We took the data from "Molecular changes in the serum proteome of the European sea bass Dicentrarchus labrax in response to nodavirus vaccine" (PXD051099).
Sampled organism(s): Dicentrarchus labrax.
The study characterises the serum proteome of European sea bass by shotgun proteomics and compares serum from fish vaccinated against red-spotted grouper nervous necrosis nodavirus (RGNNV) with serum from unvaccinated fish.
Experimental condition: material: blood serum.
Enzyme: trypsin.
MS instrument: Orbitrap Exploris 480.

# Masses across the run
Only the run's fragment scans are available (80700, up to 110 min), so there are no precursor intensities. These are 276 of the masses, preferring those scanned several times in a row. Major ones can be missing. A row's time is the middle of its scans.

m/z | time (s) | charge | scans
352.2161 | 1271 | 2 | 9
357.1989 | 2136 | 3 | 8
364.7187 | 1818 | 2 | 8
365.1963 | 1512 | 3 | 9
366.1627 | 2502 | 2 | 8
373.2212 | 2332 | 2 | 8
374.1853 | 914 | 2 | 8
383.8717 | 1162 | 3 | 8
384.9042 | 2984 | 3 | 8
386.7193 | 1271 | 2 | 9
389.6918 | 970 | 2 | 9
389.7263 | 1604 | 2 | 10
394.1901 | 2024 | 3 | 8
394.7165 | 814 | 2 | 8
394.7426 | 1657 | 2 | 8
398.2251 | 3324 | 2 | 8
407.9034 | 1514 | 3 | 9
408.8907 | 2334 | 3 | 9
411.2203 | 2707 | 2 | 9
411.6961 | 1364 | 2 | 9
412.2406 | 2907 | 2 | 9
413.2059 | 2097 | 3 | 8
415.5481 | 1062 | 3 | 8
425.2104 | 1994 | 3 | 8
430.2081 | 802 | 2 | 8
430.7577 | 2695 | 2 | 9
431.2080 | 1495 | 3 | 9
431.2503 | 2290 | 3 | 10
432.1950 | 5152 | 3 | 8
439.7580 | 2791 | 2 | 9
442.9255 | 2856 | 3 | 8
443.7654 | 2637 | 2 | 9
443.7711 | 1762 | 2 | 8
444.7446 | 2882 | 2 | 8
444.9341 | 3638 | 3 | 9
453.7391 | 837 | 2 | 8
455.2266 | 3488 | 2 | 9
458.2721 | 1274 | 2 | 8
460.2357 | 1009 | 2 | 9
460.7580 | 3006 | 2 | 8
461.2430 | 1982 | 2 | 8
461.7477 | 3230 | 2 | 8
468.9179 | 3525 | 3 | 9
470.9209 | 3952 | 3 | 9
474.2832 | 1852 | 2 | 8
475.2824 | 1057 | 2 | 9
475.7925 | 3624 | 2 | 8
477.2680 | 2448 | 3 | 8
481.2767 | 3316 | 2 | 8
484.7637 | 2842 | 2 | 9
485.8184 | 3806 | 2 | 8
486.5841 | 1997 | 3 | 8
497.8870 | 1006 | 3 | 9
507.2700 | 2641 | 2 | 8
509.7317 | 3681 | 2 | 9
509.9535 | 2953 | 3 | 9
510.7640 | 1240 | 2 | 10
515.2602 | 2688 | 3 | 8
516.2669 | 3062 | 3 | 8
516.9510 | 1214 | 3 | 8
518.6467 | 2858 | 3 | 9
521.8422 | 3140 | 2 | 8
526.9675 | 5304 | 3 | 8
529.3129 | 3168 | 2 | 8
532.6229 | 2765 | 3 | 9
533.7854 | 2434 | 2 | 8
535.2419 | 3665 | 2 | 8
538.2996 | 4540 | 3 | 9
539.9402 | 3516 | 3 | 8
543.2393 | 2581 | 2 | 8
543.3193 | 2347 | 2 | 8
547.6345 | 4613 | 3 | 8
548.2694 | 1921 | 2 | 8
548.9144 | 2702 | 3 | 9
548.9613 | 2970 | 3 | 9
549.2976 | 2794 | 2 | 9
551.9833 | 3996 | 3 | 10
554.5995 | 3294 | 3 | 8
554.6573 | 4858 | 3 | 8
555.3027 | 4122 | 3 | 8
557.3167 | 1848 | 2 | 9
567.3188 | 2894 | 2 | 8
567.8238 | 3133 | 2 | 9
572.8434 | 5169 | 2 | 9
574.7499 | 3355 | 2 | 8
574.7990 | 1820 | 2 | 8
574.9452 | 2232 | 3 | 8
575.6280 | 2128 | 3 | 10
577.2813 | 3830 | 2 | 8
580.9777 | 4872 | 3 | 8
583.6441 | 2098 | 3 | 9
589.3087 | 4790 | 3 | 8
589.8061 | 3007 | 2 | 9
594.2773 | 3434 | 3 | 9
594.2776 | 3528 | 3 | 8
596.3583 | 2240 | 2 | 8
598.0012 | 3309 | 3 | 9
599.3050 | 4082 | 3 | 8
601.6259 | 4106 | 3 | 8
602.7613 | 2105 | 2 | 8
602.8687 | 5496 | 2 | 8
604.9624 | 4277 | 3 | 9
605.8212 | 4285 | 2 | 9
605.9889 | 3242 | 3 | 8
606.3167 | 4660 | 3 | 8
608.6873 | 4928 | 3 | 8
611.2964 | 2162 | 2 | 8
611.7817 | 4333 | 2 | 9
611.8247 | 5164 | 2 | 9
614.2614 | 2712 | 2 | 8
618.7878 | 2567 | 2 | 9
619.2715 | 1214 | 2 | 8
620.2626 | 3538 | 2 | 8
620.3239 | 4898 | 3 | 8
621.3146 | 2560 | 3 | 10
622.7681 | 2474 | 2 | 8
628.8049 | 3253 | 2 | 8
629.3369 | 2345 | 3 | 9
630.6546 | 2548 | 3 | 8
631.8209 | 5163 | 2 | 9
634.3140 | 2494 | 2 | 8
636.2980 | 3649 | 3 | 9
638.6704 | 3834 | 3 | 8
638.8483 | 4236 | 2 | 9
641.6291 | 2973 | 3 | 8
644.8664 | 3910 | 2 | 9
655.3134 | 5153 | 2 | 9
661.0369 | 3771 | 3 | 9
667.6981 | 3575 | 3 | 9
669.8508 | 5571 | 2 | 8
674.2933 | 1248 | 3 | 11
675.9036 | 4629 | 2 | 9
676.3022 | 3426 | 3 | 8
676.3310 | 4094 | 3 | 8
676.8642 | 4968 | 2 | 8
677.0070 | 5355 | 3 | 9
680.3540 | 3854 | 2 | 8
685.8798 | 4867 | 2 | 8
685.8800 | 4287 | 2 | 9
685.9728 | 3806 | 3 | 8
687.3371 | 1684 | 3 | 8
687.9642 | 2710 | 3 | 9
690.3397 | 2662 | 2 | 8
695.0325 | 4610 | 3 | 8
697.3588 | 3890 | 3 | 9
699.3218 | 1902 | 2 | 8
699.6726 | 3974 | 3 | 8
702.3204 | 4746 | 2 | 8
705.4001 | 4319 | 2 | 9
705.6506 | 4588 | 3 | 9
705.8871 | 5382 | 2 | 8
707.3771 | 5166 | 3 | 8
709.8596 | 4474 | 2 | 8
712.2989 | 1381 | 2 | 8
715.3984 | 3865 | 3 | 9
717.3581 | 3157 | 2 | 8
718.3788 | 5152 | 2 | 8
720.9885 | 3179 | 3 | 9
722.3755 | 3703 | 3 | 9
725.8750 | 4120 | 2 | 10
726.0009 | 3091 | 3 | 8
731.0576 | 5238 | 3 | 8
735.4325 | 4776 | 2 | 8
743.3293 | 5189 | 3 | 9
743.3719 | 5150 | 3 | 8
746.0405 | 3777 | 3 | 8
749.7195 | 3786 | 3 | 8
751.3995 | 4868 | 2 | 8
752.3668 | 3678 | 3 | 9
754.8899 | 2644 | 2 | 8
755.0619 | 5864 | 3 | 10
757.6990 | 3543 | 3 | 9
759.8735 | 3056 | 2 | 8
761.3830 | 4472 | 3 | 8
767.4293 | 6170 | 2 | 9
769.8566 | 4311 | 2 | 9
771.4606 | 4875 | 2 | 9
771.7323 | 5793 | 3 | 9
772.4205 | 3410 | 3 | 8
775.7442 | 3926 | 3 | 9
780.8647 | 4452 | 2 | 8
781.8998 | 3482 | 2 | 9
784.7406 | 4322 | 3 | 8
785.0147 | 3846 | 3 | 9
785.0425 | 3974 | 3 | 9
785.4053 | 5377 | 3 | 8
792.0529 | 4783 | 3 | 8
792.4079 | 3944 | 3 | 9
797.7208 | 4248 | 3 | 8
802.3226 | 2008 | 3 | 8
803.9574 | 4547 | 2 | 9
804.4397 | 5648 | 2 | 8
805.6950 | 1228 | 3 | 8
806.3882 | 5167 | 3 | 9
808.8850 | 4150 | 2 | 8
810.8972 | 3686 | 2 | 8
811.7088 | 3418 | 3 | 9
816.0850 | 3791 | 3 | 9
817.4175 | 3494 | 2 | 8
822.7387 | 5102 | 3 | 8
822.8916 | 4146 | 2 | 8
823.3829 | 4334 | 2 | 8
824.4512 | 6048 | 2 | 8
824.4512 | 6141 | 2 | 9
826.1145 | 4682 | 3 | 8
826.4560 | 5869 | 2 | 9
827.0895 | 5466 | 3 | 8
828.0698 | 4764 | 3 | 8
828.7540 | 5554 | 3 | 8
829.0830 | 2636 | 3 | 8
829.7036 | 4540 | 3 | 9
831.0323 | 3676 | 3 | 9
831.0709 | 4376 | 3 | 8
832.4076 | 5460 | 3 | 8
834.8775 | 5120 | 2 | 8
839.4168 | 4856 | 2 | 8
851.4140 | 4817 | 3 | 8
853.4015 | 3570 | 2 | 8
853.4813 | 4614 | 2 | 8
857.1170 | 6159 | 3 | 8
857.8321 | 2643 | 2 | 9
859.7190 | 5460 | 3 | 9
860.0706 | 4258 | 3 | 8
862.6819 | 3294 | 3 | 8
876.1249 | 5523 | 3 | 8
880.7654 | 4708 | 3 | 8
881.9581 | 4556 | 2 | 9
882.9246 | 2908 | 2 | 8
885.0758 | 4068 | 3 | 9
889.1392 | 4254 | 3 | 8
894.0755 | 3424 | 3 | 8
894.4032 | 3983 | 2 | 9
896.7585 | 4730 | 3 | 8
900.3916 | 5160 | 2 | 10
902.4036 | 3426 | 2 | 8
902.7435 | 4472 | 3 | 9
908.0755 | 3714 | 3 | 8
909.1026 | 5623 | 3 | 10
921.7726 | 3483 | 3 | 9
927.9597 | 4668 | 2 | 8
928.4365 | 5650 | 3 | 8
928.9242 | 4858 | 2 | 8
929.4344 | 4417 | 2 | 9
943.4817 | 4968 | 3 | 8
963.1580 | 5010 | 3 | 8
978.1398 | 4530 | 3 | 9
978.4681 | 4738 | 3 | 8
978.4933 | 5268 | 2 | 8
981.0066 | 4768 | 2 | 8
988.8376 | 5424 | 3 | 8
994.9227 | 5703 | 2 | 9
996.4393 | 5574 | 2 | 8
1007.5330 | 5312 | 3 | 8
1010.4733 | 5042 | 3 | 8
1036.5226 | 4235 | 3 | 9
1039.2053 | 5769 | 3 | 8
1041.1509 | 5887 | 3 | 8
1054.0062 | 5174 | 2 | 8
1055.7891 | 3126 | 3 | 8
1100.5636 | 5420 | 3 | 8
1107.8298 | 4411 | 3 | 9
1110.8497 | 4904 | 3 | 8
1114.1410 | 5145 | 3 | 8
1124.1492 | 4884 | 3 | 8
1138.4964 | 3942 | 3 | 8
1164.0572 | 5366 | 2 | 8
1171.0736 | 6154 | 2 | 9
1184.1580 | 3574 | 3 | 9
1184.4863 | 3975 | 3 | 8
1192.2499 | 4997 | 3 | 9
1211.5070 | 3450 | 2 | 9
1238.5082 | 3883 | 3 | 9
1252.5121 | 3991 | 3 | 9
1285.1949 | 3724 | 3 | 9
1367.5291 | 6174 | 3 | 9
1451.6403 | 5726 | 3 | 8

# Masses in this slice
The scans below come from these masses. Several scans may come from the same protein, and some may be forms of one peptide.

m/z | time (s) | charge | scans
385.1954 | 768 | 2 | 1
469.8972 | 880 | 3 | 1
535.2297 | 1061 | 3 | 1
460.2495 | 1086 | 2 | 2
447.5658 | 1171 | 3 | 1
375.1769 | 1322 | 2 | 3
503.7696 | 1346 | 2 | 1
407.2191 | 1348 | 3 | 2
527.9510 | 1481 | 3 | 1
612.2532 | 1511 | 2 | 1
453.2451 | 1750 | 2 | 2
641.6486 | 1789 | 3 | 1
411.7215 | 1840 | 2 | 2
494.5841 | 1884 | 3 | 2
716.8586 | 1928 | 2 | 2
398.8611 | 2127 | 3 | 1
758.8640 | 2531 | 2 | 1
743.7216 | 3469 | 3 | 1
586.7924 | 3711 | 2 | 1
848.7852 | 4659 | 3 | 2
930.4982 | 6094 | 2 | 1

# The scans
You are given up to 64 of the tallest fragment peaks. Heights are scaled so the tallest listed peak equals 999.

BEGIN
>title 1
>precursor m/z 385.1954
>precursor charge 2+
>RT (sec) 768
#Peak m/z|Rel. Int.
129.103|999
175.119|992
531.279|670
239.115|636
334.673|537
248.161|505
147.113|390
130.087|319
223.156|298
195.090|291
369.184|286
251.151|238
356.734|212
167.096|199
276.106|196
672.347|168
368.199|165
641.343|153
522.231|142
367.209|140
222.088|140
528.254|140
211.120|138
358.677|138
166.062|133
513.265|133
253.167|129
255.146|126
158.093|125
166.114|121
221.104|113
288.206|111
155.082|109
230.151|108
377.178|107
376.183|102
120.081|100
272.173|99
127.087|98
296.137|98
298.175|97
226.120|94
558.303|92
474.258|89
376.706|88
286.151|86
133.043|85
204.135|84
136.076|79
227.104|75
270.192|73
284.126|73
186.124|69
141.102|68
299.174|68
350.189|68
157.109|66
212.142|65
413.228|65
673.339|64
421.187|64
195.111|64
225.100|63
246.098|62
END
Possible sequences:
- THGPETK: 98%
Source protein: Beta-2-microglobulin (b2m, G9BBW4)
Labelled peaks:
m/z 147.113: y(1)
m/z 248.161: y(2)
m/z 474.258: y(4)
m/z 531.279: y(5)
m/z 334.673: y(6)++
m/z 239.115: b(2)
m/z 296.137: b(3)
m/z 522.231: b(5)
m/z 129.103: y(1)-H2O
m/z 130.087: y(1)-NH3
m/z 230.151: y(2)-H2O
m/z 513.265: y(5)-H2O
m/z 221.104: b(2)-H2O
m/z 211.120: a(2)
m/z 284.126: GPE internal
m/z 421.187: HGPE internal

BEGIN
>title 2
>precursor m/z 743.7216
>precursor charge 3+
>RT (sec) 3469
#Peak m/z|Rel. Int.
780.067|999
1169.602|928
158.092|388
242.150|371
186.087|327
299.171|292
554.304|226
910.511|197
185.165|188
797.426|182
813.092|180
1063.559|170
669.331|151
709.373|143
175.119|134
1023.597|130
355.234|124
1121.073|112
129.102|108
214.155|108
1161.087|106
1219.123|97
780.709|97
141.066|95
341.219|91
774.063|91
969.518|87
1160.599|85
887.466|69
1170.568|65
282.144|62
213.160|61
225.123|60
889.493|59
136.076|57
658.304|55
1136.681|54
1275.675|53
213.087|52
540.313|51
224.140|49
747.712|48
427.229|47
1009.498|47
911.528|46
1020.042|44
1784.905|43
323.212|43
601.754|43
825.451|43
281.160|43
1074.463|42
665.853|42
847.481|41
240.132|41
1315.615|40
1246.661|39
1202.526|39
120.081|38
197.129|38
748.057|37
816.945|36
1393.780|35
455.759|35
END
Possible sequences:
- LVGEQEVEVGNDIYGNPIKR: 40%
Source protein: Metalloproteinase inhibitor 2 (timp2b, A0A8P4KNB6), if the peptide is right
Labelled peaks:
m/z 175.119: y(1)
m/z 847.481: y(7)
m/z 1246.661: y(11)
m/z 213.160: b(2)
m/z 158.092: y(1)-NH3
m/z 185.165: a(2)
m/z 136.076: immonium Y

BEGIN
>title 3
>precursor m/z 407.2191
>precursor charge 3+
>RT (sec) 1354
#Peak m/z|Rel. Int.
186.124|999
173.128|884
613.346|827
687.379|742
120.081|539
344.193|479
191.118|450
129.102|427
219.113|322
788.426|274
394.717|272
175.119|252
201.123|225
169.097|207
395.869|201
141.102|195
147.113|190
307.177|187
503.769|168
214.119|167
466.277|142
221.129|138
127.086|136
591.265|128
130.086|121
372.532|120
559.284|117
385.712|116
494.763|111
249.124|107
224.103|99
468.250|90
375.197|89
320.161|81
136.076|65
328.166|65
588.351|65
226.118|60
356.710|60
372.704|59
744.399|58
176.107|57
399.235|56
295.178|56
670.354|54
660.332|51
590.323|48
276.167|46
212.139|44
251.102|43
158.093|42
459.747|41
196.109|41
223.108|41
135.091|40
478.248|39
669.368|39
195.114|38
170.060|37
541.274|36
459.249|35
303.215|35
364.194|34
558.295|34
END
Possible sequences:
- NVAFTPTRGEK: 99%
Source protein: Beta-2-microglobulin (b2m, G9BBW4)
Labelled peaks:
m/z 147.113: y(1)
m/z 590.323: y(5)
m/z 687.379: y(6)
m/z 344.193: y(6)++
m/z 788.426: y(7)
m/z 394.717: y(7)++
m/z 468.250: y(8)++
m/z 503.769: y(9)++
m/z 214.119: b(2)
m/z 129.102: y(1)-H2O
m/z 130.086: y(1)-NH3
m/z 669.368: y(6)-H2O
m/z 670.354: y(6)-NH3
m/z 385.712: y(7)-H2O++
m/z 459.249: y(8)-H2O++
m/z 494.763: y(9)-H2O++
m/z 196.109: b(2)-H2O
m/z 186.124: a(2)
m/z 191.118: AF-CO internal
m/z 219.113: AF internal
m/z 221.129: FT-CO internal
m/z 249.124: FT internal
m/z 320.161: AFT internal
m/z 541.274: PTRGE internal
m/z 120.081: immonium F
m/z 459.747: y(8)-H2O++ isotope

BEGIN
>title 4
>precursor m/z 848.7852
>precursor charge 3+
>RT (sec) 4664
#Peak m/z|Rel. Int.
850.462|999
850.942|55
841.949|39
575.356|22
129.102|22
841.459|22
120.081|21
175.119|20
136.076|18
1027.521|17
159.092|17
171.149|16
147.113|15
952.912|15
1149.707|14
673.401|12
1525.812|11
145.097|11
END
Possible sequences:
- ENTLIC[Carbamidomethyl]HVSGFHPPNINIQLLK: 60%
Source protein: Beta-2-microglobulin (b2m, G9BBW4), if the peptide is right
Labelled peaks:
m/z 147.113: y(1)
m/z 1149.707: y(10)
m/z 575.356: y(10)++
m/z 129.102: y(1)-H2O
m/z 120.081: immonium F

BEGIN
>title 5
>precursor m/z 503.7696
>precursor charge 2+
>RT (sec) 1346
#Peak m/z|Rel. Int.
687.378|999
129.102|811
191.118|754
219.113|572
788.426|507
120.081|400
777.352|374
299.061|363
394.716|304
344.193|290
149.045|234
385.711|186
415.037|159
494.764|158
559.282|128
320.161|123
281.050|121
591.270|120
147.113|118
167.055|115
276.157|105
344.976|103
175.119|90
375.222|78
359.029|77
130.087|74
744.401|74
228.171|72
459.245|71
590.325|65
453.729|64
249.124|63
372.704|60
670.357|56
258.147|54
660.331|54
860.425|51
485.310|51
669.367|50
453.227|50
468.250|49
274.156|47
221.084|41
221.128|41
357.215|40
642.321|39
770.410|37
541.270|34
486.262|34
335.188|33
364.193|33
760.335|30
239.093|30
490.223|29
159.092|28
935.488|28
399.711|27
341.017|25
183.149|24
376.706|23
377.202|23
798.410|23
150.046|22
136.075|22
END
Against scan 3, the neutral mass is about 213.11 Da lighter. The peaks in common include scan 3's y(1), y(5), y(6), y(6)++, y(7), y(7)++ and y(8)++.
Possible sequences:
- AFTPTRGEK: 99%
Source protein: Beta-2-microglobulin (b2m, G9BBW4)
Labelled peaks:
m/z 147.113: y(1)
m/z 276.157: y(2)
m/z 590.325: y(5)
m/z 687.378: y(6)
m/z 344.193: y(6)++
m/z 788.426: y(7)
m/z 394.716: y(7)++
m/z 935.488: y(8)
m/z 468.250: y(8)++
m/z 219.113: b(2)
m/z 320.161: b(3)
m/z 860.425: b(8)
m/z 129.102: y(1)-H2O
m/z 130.087: y(1)-NH3
m/z 258.147: y(2)-H2O
m/z 669.367: y(6)-H2O
m/z 670.357: y(6)-NH3
m/z 335.188: y(6)-H2O++
m/z 770.410: y(7)-H2O
m/z 385.711: y(7)-H2O++
m/z 459.245: y(8)-H2O++
m/z 191.118: a(2)
m/z 494.764: precursor-H2O++
m/z 221.128: FT-CO internal
m/z 249.124: FT internal
m/z 541.270: PTRGE internal
m/z 120.081: immonium F

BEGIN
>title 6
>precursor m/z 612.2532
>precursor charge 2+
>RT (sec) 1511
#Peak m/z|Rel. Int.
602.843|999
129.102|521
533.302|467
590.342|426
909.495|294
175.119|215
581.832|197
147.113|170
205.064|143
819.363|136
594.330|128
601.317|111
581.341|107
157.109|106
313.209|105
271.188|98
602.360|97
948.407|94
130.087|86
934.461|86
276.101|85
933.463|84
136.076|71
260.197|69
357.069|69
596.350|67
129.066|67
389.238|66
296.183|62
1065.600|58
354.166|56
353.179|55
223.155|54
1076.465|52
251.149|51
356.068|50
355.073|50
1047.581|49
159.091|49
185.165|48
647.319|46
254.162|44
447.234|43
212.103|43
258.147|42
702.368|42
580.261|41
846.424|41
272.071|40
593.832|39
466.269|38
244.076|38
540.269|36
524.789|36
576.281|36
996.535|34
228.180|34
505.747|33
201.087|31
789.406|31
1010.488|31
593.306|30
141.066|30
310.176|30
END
Possible sequences:
- M[Oxidation]GAEGDAENWK: 90%
Source protein: L-lactate dehydrogenase (ldha, A0A8C4EFY2)
Labelled peaks:
m/z 147.113: y(1)
m/z 447.234: y(3)
m/z 576.281: y(4)
m/z 647.319: y(5)
m/z 819.363: y(7)
m/z 948.407: y(8)
m/z 1076.465: y(10)
m/z 205.064: b(2)
m/z 276.101: b(3)
m/z 129.102: y(1)-H2O
m/z 130.087: y(1)-NH3
m/z 141.066: b(2)-CH4SO
m/z 212.103: b(3)-CH4SO
m/z 159.091: immonium W

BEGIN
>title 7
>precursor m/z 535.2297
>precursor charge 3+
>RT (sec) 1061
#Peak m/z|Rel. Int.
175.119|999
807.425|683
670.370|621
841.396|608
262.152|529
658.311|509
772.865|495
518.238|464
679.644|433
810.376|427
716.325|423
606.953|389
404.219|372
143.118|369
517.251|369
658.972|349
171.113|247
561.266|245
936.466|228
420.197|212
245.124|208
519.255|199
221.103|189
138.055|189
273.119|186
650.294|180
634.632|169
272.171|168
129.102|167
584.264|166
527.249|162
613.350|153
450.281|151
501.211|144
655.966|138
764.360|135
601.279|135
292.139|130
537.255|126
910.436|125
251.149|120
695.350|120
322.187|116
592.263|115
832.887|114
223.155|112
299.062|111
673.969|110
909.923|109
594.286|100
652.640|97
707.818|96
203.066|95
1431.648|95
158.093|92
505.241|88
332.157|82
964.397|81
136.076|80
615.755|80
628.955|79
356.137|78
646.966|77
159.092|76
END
Possible sequences:
- HQHHGLEVDNTDDS: 60%
Source protein: Selenoprotein P N-terminal domain-containing protein (A0A8C4GVD2), if the peptide is right
Labelled peaks:
m/z 420.197: b(7)++
m/z 527.249: b(9)++
m/z 584.264: b(10)++
m/z 203.066: y(2)-H2O
m/z 518.238: b(9)-H2O++

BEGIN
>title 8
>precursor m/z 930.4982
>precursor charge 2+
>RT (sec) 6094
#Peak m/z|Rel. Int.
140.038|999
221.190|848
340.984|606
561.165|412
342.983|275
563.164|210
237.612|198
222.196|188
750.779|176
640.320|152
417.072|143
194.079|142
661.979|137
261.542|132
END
Possible sequences:
- IHKIC[Carbamidomethyl]ETLKPHAEQR: 45%
Source protein: Cystatin-B (LOC127369471, A0A8P4FXB1), if the peptide is right
Labelled peaks:
m/z 640.320: y(5)

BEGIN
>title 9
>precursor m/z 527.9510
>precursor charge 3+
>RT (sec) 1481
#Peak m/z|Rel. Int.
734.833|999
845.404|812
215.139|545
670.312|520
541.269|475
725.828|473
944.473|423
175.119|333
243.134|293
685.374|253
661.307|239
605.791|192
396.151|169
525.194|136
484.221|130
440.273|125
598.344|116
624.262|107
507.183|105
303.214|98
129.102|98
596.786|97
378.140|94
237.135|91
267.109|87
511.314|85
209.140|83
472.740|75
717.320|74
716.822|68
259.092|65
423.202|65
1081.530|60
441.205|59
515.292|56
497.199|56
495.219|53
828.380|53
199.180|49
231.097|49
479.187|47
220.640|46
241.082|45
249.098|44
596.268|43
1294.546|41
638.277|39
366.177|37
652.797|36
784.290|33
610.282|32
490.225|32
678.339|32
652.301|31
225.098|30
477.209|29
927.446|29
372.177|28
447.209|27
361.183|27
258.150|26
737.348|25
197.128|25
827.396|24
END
Possible sequences:
- LISHVMKEEPVGSR: 60%
Source protein: L-lactate dehydrogenase (ldha, A0A8C4EFY2), if the peptide is right
Labelled peaks:
m/z 175.119: y(1)
m/z 515.292: y(5)
m/z 258.150: y(5)++
m/z 678.339: y(12)++
m/z 199.180: a(2)

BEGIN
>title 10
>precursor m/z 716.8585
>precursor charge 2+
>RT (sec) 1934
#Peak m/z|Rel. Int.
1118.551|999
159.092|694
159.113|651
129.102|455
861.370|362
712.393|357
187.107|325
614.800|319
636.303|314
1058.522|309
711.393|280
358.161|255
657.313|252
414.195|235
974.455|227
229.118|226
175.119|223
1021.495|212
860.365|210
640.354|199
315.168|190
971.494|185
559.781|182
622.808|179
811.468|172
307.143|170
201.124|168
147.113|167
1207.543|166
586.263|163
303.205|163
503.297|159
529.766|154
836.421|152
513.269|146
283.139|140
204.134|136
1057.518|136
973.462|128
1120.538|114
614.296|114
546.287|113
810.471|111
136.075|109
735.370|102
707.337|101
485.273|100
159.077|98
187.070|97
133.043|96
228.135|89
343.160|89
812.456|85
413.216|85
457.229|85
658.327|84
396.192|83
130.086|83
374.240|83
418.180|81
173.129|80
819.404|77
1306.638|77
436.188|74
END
Possible sequences:
- SVQPGQTVSIEC[Carbamidomethyl]K: 99%
Source protein: Ig-like domain-containing protein (A0A8C4DVV6)
Labelled peaks:
m/z 147.113: y(1)
m/z 307.143: y(2)
m/z 436.188: y(3)
m/z 636.303: y(5)
m/z 735.370: y(6)
m/z 836.421: y(7)
m/z 1021.495: y(9)
m/z 1118.551: y(10)
m/z 559.781: y(10)++
m/z 187.107: b(2)
m/z 315.168: b(3)
m/z 129.102: y(1)-H2O
m/z 130.086: y(1)-NH3
m/z 418.180: y(3)-H2O
m/z 819.404: y(7)-NH3
m/z 614.800: y(11)-H2O++
m/z 159.113: a(2)
m/z 283.139: QPG internal
m/z 133.043: immonium C(cam)

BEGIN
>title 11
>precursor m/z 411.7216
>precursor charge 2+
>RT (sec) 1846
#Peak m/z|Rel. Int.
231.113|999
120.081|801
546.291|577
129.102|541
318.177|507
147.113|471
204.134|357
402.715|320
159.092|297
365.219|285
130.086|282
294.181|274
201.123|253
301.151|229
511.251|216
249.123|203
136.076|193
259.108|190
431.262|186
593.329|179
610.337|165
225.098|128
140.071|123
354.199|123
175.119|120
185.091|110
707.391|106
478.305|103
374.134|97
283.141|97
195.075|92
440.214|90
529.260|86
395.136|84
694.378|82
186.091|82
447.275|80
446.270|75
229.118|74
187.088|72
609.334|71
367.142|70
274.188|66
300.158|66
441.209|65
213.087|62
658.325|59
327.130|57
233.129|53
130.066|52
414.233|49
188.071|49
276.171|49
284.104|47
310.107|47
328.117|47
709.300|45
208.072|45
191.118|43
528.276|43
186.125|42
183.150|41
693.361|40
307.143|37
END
Possible sequences:
- QTDLAFK: 99%
Source protein: Beta-2-microglobulin (b2m, G9BBW4)
Labelled peaks:
m/z 147.113: y(1)
m/z 294.181: y(2)
m/z 365.219: y(3)
m/z 478.305: y(4)
m/z 593.329: y(5)
m/z 694.378: y(6)
m/z 529.260: b(5)
m/z 129.102: y(1)-H2O
m/z 130.086: y(1)-NH3
m/z 276.171: y(2)-H2O
m/z 213.087: b(2)-NH3
m/z 327.130: b(3)-H2O
m/z 328.117: b(3)-NH3
m/z 440.214: b(4)-H2O
m/z 511.251: b(5)-H2O
m/z 658.325: b(6)-H2O
m/z 402.715: precursor-H2O++
m/z 300.158: DLA internal
m/z 120.081: immonium F

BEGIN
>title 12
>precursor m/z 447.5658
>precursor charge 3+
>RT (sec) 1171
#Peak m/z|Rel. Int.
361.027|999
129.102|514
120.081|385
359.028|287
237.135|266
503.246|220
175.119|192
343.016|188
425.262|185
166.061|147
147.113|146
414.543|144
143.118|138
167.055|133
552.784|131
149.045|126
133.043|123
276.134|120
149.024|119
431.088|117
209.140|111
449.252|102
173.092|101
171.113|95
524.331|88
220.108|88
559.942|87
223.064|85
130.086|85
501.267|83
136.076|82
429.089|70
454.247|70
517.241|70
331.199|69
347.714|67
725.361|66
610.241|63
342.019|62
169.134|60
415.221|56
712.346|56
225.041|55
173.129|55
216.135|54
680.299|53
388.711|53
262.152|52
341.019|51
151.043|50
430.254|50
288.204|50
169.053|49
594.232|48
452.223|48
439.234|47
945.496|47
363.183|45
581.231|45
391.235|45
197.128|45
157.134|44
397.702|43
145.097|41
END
Possible sequences:
- VHVGGDDHVHLR: 99%
Source protein: Cystatin-B (LOC127369471, A0A8P4FXB1)
Labelled peaks:
m/z 175.119: y(1)
m/z 288.204: y(2)
m/z 425.262: y(3)
m/z 524.331: y(4)
m/z 331.199: y(5)++
m/z 388.711: y(6)++
m/z 503.246: y(9)++
m/z 552.784: y(10)++
m/z 414.543: y(11)+++
m/z 237.135: b(2)
m/z 680.299: b(7)
m/z 209.140: a(2)

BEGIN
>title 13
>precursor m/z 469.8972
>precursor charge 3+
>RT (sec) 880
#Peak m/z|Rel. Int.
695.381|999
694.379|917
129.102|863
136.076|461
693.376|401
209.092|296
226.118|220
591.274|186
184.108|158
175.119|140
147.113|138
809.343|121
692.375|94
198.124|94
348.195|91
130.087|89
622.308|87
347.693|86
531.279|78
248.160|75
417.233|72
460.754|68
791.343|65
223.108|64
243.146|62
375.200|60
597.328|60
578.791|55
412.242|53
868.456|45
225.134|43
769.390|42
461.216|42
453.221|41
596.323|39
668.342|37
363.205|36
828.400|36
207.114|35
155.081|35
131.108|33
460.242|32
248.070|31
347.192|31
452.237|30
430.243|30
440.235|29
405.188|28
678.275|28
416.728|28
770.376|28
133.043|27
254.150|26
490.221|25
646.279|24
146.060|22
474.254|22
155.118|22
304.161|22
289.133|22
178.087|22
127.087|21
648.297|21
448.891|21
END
Possible sequences:
- YSC[Carbamidomethyl]KVTHGPETK selected as M+1: 99%
Source protein: Beta-2-microglobulin (b2m, G9BBW4)
Labelled peaks:
m/z 147.113: y(1)
m/z 248.160: y(2)
m/z 474.254: y(4)
m/z 531.279: y(5)
m/z 668.342: y(6)
m/z 769.390: y(7)
m/z 868.456: y(8)
m/z 578.791: y(10)++
m/z 622.308: y(11)++
m/z 129.102: y(1)-H2O
m/z 130.087: y(1)-NH3
m/z 223.108: a(2)
m/z 133.043: immonium C(cam)
m/z 136.076: immonium Y

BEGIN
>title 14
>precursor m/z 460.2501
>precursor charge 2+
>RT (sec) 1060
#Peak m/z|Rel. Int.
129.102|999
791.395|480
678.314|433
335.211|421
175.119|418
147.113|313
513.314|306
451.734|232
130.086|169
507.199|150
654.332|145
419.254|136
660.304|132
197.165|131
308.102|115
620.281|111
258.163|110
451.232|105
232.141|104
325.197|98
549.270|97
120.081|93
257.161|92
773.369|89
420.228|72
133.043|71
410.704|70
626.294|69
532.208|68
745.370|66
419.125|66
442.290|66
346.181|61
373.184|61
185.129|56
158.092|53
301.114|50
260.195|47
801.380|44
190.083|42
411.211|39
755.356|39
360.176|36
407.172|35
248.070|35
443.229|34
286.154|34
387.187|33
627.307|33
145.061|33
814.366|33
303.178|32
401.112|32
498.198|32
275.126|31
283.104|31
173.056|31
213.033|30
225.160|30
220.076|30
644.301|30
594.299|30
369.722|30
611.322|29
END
Possible sequences:
- KIEEC[Carbamidomethyl]LK: 99%
Source protein: Poly [ADP-ribose] polymerase (parp2, A0A8P4KBH5)
Labelled peaks:
m/z 147.113: y(1)
m/z 260.195: y(2)
m/z 420.228: y(3)
m/z 549.270: y(4)
m/z 678.314: y(5)
m/z 791.395: y(6)
m/z 660.304: b(5)
m/z 129.102: y(1)-H2O
m/z 130.086: y(1)-NH3
m/z 225.160: b(2)-NH3
m/z 451.734: precursor-NH3++
m/z 401.112: EEC[Carbamidomethyl]-H2O internal
m/z 419.125: EEC[Carbamidomethyl] internal
m/z 532.208: IEEC[Carbamidomethyl] internal
m/z 133.043: immonium C(cam)

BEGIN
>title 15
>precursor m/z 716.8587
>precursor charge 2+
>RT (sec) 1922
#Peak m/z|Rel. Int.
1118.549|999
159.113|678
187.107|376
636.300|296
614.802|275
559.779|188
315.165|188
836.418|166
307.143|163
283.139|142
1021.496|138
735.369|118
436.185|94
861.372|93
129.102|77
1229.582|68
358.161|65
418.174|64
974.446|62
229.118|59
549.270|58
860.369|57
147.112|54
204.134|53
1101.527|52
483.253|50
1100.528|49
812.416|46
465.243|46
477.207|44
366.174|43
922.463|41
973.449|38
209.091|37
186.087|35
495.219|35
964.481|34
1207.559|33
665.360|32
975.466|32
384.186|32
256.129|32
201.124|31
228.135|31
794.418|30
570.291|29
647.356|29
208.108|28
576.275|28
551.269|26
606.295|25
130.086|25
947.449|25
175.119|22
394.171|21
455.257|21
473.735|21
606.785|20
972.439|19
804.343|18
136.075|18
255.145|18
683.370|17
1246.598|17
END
The same precursor as scan 10 and at about the same time. Shared peaks include that scan's y(2), y(3), y(5), y(6), y(7), y(9), y(10) and y(10)++.
Possible sequences:
- SVQPGQTVSIEC[Carbamidomethyl]K: 99%
Source protein: Ig-like domain-containing protein (A0A8C4DVV6)
Labelled peaks:
m/z 147.112: y(1)
m/z 307.143: y(2)
m/z 436.185: y(3)
m/z 549.270: y(4)
m/z 636.300: y(5)
m/z 735.369: y(6)
m/z 836.418: y(7)
m/z 964.481: y(8)
m/z 1021.496: y(9)
m/z 1118.549: y(10)
m/z 559.779: y(10)++
m/z 1246.598: y(11)
m/z 187.107: b(2)
m/z 315.165: b(3)
m/z 129.102: y(1)-H2O
m/z 130.086: y(1)-NH3
m/z 418.174: y(3)-H2O
m/z 947.449: y(8)-NH3
m/z 473.735: y(8)-H2O++
m/z 1100.528: y(10)-H2O
m/z 1101.527: y(10)-NH3
m/z 551.269: y(10)-NH3++
m/z 1229.582: y(11)-NH3
m/z 614.802: y(11)-H2O++
m/z 159.113: a(2)
m/z 186.087: GQ internal
m/z 201.124: TV internal
m/z 228.135: VQ internal
m/z 283.139: QPG internal
m/z 384.186: PGQT internal
m/z 483.253: PGQTV internal
m/z 570.291: PGQTVS internal

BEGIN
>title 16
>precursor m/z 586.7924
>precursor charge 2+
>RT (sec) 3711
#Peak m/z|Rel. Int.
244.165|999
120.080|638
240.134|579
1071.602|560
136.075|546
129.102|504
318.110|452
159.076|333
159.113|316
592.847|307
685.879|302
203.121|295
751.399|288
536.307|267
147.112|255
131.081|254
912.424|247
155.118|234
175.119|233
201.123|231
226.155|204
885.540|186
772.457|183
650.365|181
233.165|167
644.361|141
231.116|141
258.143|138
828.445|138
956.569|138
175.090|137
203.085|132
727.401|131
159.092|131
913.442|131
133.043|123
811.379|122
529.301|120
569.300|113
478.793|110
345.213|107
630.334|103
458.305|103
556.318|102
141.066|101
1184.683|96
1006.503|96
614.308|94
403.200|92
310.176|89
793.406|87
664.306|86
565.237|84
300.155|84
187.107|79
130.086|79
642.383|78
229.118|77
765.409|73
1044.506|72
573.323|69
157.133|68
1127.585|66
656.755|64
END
Possible sequences:
- LFTFVC[Carbamidomethyl]ETR: 90%
Source protein: C-type lectin domain-containing protein (A0A8P4GDC9)
Labelled peaks:
m/z 175.119: y(1)
m/z 565.237: y(4)
m/z 664.306: y(5)
m/z 811.379: y(6)
m/z 912.424: y(7)
m/z 233.165: a(2)
m/z 120.080: immonium F
m/z 133.043: immonium C(cam)
Likely co-fragmented peptide: ASVMADIDALKADITPK/3 at m/z 586.98, with y(1) 147.112, b(2) 159.076, y(2) 244.165, b(3) 258.143, y(3) 345.213, y(5) 573.323, y(6) 644.361, y(7) 772.457, y(8) 885.540, y(9) 956.569, y(10) 1071.602, y(11) 1184.683

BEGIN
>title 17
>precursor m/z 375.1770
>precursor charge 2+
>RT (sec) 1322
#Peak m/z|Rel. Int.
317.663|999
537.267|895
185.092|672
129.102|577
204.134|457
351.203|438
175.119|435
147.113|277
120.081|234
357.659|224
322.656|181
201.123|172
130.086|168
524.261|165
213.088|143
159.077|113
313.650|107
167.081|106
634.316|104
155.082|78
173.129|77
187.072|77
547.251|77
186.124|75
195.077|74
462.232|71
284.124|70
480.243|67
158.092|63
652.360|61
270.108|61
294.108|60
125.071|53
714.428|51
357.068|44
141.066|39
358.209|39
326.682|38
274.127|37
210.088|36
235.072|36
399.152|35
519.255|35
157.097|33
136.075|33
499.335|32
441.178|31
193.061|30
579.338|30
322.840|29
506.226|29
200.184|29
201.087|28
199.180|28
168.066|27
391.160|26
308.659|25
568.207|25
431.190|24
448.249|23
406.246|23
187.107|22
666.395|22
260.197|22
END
Possible sequences:
- DPGEFGK: 99%
Source protein: Beta-2-microglobulin (b2m, G9BBW4)
Labelled peaks:
m/z 147.113: y(1)
m/z 204.134: y(2)
m/z 351.203: y(3)
m/z 480.243: y(4)
m/z 537.267: y(5)
m/z 634.316: y(6)
m/z 317.663: y(6)++
m/z 213.088: b(2)
m/z 270.108: b(3)
m/z 399.152: b(4)
m/z 129.102: y(1)-H2O
m/z 130.086: y(1)-NH3
m/z 186.124: y(2)-H2O
m/z 187.107: y(2)-NH3
m/z 462.232: y(4)-H2O
m/z 519.255: y(5)-H2O
m/z 308.659: y(6)-H2O++
m/z 195.077: b(2)-H2O
m/z 185.092: a(2)
m/z 155.082: PG internal
m/z 159.077: GE-CO internal
m/z 187.072: GE internal
m/z 284.124: PGE internal
m/z 391.160: GEFG internal
m/z 431.190: PGEF internal
m/z 120.081: immonium F

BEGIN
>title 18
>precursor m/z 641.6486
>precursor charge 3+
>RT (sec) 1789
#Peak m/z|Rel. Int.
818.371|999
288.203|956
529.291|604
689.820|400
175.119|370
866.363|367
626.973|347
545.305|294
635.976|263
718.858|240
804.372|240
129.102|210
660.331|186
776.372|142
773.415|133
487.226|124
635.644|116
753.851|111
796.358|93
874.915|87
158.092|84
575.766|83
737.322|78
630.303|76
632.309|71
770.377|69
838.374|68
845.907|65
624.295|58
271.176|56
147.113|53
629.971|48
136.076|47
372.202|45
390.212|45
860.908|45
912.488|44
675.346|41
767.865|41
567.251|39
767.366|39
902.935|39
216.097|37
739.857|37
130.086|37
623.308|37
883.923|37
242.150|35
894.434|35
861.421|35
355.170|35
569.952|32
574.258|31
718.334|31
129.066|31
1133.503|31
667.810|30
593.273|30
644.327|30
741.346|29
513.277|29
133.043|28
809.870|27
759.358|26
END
Possible sequences: unknown

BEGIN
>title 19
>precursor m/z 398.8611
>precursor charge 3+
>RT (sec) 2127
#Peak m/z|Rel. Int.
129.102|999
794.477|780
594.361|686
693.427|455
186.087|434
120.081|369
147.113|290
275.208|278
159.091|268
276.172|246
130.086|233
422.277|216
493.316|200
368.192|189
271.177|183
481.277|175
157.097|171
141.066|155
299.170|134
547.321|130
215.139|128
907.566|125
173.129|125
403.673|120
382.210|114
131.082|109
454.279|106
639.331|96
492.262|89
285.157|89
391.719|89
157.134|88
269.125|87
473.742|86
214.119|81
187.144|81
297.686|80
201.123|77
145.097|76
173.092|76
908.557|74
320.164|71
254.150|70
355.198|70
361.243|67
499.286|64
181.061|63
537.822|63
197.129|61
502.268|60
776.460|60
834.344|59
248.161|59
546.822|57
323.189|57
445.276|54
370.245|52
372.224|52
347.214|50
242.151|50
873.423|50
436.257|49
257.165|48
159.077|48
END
Possible sequences:
- [Gln->pyro-Glu]-QDWHFHLTK: 99%
Source protein: Beta-2-microglobulin (b2m, G9BBW4)
Labelled peaks:
m/z 147.113: y(1)
m/z 248.161: y(2)
m/z 361.243: y(3)
m/z 323.189: y(5)++
m/z 391.719: y(6)++
m/z 129.102: y(1)-H2O
m/z 130.086: y(1)-NH3
m/z 481.277: y(4)-NH3
m/z 120.081: immonium F
m/z 159.091: immonium W

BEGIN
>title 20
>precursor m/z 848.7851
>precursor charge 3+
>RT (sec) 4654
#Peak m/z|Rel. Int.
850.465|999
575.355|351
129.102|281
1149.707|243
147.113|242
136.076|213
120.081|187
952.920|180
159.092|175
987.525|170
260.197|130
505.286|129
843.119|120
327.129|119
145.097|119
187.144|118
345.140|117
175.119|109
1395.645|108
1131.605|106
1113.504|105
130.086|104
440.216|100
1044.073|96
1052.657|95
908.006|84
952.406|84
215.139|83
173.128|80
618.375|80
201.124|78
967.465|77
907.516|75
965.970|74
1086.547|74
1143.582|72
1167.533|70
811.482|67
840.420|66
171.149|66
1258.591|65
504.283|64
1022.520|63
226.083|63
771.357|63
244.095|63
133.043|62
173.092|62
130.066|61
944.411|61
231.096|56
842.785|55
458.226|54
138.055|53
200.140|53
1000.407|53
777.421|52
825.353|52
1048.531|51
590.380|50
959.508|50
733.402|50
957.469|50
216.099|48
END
Possible sequences:
- ENTLIC[Carbamidomethyl]HVSGFHPPNINIQLLK: 99%
Source protein: Beta-2-microglobulin (b2m, G9BBW4)
Labelled peaks:
m/z 147.113: y(1)
m/z 260.197: y(2)
m/z 187.144: y(3)++
m/z 1052.657: y(9)
m/z 1149.707: y(10)
m/z 575.355: y(10)++
m/z 907.516: y(16)++
m/z 987.525: y(17)++
m/z 1044.073: y(18)++
m/z 244.095: b(2)
m/z 345.140: b(3)
m/z 458.226: b(4)
m/z 967.465: b(8)
m/z 1258.591: b(11)
m/z 1395.645: b(12)
m/z 965.970: b(17)++
m/z 1022.520: b(18)++
m/z 1086.547: b(19)++
m/z 129.102: y(1)-H2O
m/z 130.086: y(1)-NH3
m/z 226.083: b(2)-H2O
m/z 327.129: b(3)-H2O
m/z 440.216: b(4)-H2O
m/z 957.469: b(17)-NH3++
m/z 216.099: a(2)
m/z 842.785: precursor-H2O+++
m/z 843.119: precursor-NH3+++
m/z 215.139: TL internal
m/z 120.081: immonium F
m/z 133.043: immonium C(cam)

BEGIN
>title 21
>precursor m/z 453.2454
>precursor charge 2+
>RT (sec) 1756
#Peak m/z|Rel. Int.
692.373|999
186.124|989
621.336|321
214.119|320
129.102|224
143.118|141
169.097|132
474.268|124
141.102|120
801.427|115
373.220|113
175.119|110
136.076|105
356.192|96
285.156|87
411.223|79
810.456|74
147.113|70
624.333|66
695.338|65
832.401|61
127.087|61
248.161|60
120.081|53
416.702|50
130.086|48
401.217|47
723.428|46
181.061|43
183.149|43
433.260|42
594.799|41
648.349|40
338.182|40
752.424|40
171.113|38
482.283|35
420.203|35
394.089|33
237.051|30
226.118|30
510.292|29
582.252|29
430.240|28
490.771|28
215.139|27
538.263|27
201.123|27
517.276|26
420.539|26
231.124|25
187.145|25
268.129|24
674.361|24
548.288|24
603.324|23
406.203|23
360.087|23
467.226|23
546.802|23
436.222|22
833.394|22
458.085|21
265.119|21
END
Against scan 3, the neutral mass is about 314.16 Da lighter. Recurring here: scan 3's b(2). Shifted by that mass: scan 3's y(6) to 373.220 (y(3) here), y(7) to 474.268 (y(4) here).
Possible sequences:
- NVAFTPTR: 99%
Source protein: Beta-2-microglobulin (b2m, G9BBW4)
Labelled peaks:
m/z 175.119: y(1)
m/z 373.220: y(3)
m/z 474.268: y(4)
m/z 621.336: y(5)
m/z 692.373: y(6)
m/z 214.119: b(2)
m/z 285.156: b(3)
m/z 356.192: y(3)-NH3
m/z 603.324: y(5)-H2O
m/z 674.361: y(6)-H2O
m/z 268.129: b(3)-NH3
m/z 186.124: a(2)
m/z 143.118: VA-CO internal
m/z 171.113: VA internal
m/z 120.081: immonium F

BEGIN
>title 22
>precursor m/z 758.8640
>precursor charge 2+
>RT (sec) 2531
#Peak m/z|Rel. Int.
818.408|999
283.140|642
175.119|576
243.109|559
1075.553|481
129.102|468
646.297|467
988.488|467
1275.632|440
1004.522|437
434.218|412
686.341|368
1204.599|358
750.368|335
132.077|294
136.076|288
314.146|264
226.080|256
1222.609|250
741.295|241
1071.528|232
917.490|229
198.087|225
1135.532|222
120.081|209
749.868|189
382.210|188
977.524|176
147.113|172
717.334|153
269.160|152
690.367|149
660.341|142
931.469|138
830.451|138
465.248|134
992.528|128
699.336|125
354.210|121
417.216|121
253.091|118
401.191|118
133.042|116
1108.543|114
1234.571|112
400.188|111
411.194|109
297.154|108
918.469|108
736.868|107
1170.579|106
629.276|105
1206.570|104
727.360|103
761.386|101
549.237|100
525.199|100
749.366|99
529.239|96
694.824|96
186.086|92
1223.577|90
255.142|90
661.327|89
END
Possible sequences: no reliable match
Part of the spectrum fits: NQAEASVGAGEVVMR/2 at m/z 759.37, with y(1) 175.119, b(2) 243.109, b(3) 314.146, y(9) 917.490, y(10) 1004.522, y(11) 1075.553, y(12) 1204.599, y(13) 1275.632

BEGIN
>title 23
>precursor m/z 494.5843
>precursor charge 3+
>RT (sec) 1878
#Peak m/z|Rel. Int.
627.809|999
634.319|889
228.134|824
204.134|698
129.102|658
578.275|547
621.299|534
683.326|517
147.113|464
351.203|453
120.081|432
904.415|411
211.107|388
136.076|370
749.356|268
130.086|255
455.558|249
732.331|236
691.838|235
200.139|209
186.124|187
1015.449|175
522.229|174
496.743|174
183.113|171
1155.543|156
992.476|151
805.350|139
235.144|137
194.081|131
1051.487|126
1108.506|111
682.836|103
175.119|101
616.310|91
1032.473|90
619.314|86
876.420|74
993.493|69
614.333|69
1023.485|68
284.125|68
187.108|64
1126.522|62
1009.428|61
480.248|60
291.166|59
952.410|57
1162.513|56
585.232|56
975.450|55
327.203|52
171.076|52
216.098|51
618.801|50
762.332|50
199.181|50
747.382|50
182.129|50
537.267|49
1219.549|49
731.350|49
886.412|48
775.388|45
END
Relative to scan 17, the neutral mass is about 732.39 Da heavier. Shared peaks include scan 17's y(1), y(2), y(3), y(4), y(5) and y(6).
Possible sequences:
- VQVYSRDPGEFGK: 99%
Source protein: Beta-2-microglobulin (b2m, G9BBW4)
Labelled peaks:
m/z 147.113: y(1)
m/z 204.134: y(2)
m/z 351.203: y(3)
m/z 480.248: y(4)
m/z 537.267: y(5)
m/z 634.319: y(6)
m/z 992.476: y(9)
m/z 496.743: y(9)++
m/z 1155.543: y(10)
m/z 578.275: y(10)++
m/z 627.809: y(11)++
m/z 691.838: y(12)++
m/z 228.134: b(2)
m/z 327.203: b(3)
m/z 129.102: y(1)-H2O
m/z 130.086: y(1)-NH3
m/z 186.124: y(2)-H2O
m/z 187.108: y(2)-NH3
m/z 616.310: y(6)-H2O
m/z 975.450: y(9)-NH3
m/z 618.801: y(11)-H2O++
m/z 682.836: y(12)-H2O++
m/z 683.326: y(12)-NH3++
m/z 211.107: b(2)-NH3
m/z 200.139: a(2)
m/z 284.125: PGE internal
m/z 522.229: YSRD internal
m/z 120.081: immonium F
m/z 136.076: immonium Y

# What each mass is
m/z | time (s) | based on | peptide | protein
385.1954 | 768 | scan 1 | THGPETK | b2m
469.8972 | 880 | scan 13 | YSC[Carbamidomethyl]KVTHGPETK selected as M+1 | b2m
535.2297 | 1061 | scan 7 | HQHHGLEVDNTDDS (uncertain) | Selenoprotein P N-terminal domain-containing protein (A0A8C4GVD2), if the peptide is right
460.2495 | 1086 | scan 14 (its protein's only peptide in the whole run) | KIEEC[Carbamidomethyl]LK | parp2 (rests on one peptide)
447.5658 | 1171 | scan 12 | VHVGGDDHVHLR | Cystatin-B (A0A8P4FXB1)
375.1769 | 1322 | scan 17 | DPGEFGK | b2m
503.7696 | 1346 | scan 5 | AFTPTRGEK | b2m
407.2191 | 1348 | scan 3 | NVAFTPTRGEK | b2m
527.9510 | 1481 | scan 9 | LISHVMKEEPVGSR (uncertain) | ldha, if the peptide is right
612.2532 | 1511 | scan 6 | M[Oxidation]GAEGDAENWK | ldha
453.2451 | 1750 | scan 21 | NVAFTPTR | b2m
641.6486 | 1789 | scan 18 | no label | -
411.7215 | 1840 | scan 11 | QTDLAFK | b2m
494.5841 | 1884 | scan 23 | VQVYSRDPGEFGK | b2m
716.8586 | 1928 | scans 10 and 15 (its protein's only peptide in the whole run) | SVQPGQTVSIEC[Carbamidomethyl]K | Ig-like domain-containing protein (A0A8C4DVV6) (rests on one peptide)
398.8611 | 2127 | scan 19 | [Gln->pyro-Glu]-QDWHFHLTK | b2m
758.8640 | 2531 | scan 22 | no label | -
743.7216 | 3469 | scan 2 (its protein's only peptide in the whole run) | LVGEQEVEVGNDIYGNPIKR (only a guess) | timp2b, if the peptide is right (rests on one peptide)
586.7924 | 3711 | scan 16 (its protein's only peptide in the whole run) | LFTFVC[Carbamidomethyl]ETR | C-type lectin domain-containing protein (A0A8P4GDC9) (rests on one peptide)
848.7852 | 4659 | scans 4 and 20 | ENTLIC[Carbamidomethyl]HVSGFHPPNINIQLLK | b2m
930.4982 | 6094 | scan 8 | IHKIC[Carbamidomethyl]ETLKPHAEQR (only a guess) | Cystatin-B (A0A8P4FXB1), if the peptide is right

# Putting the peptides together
- Scans 1, 3, 5, 11, 13, 17, 19, 20, 21 and 23: 10 peptides of Beta-2-microglobulin (b2m, G9BBW4). These scans cover residues 26-60 and 70-108 of its 116 residues. Scan 4 may belong here too.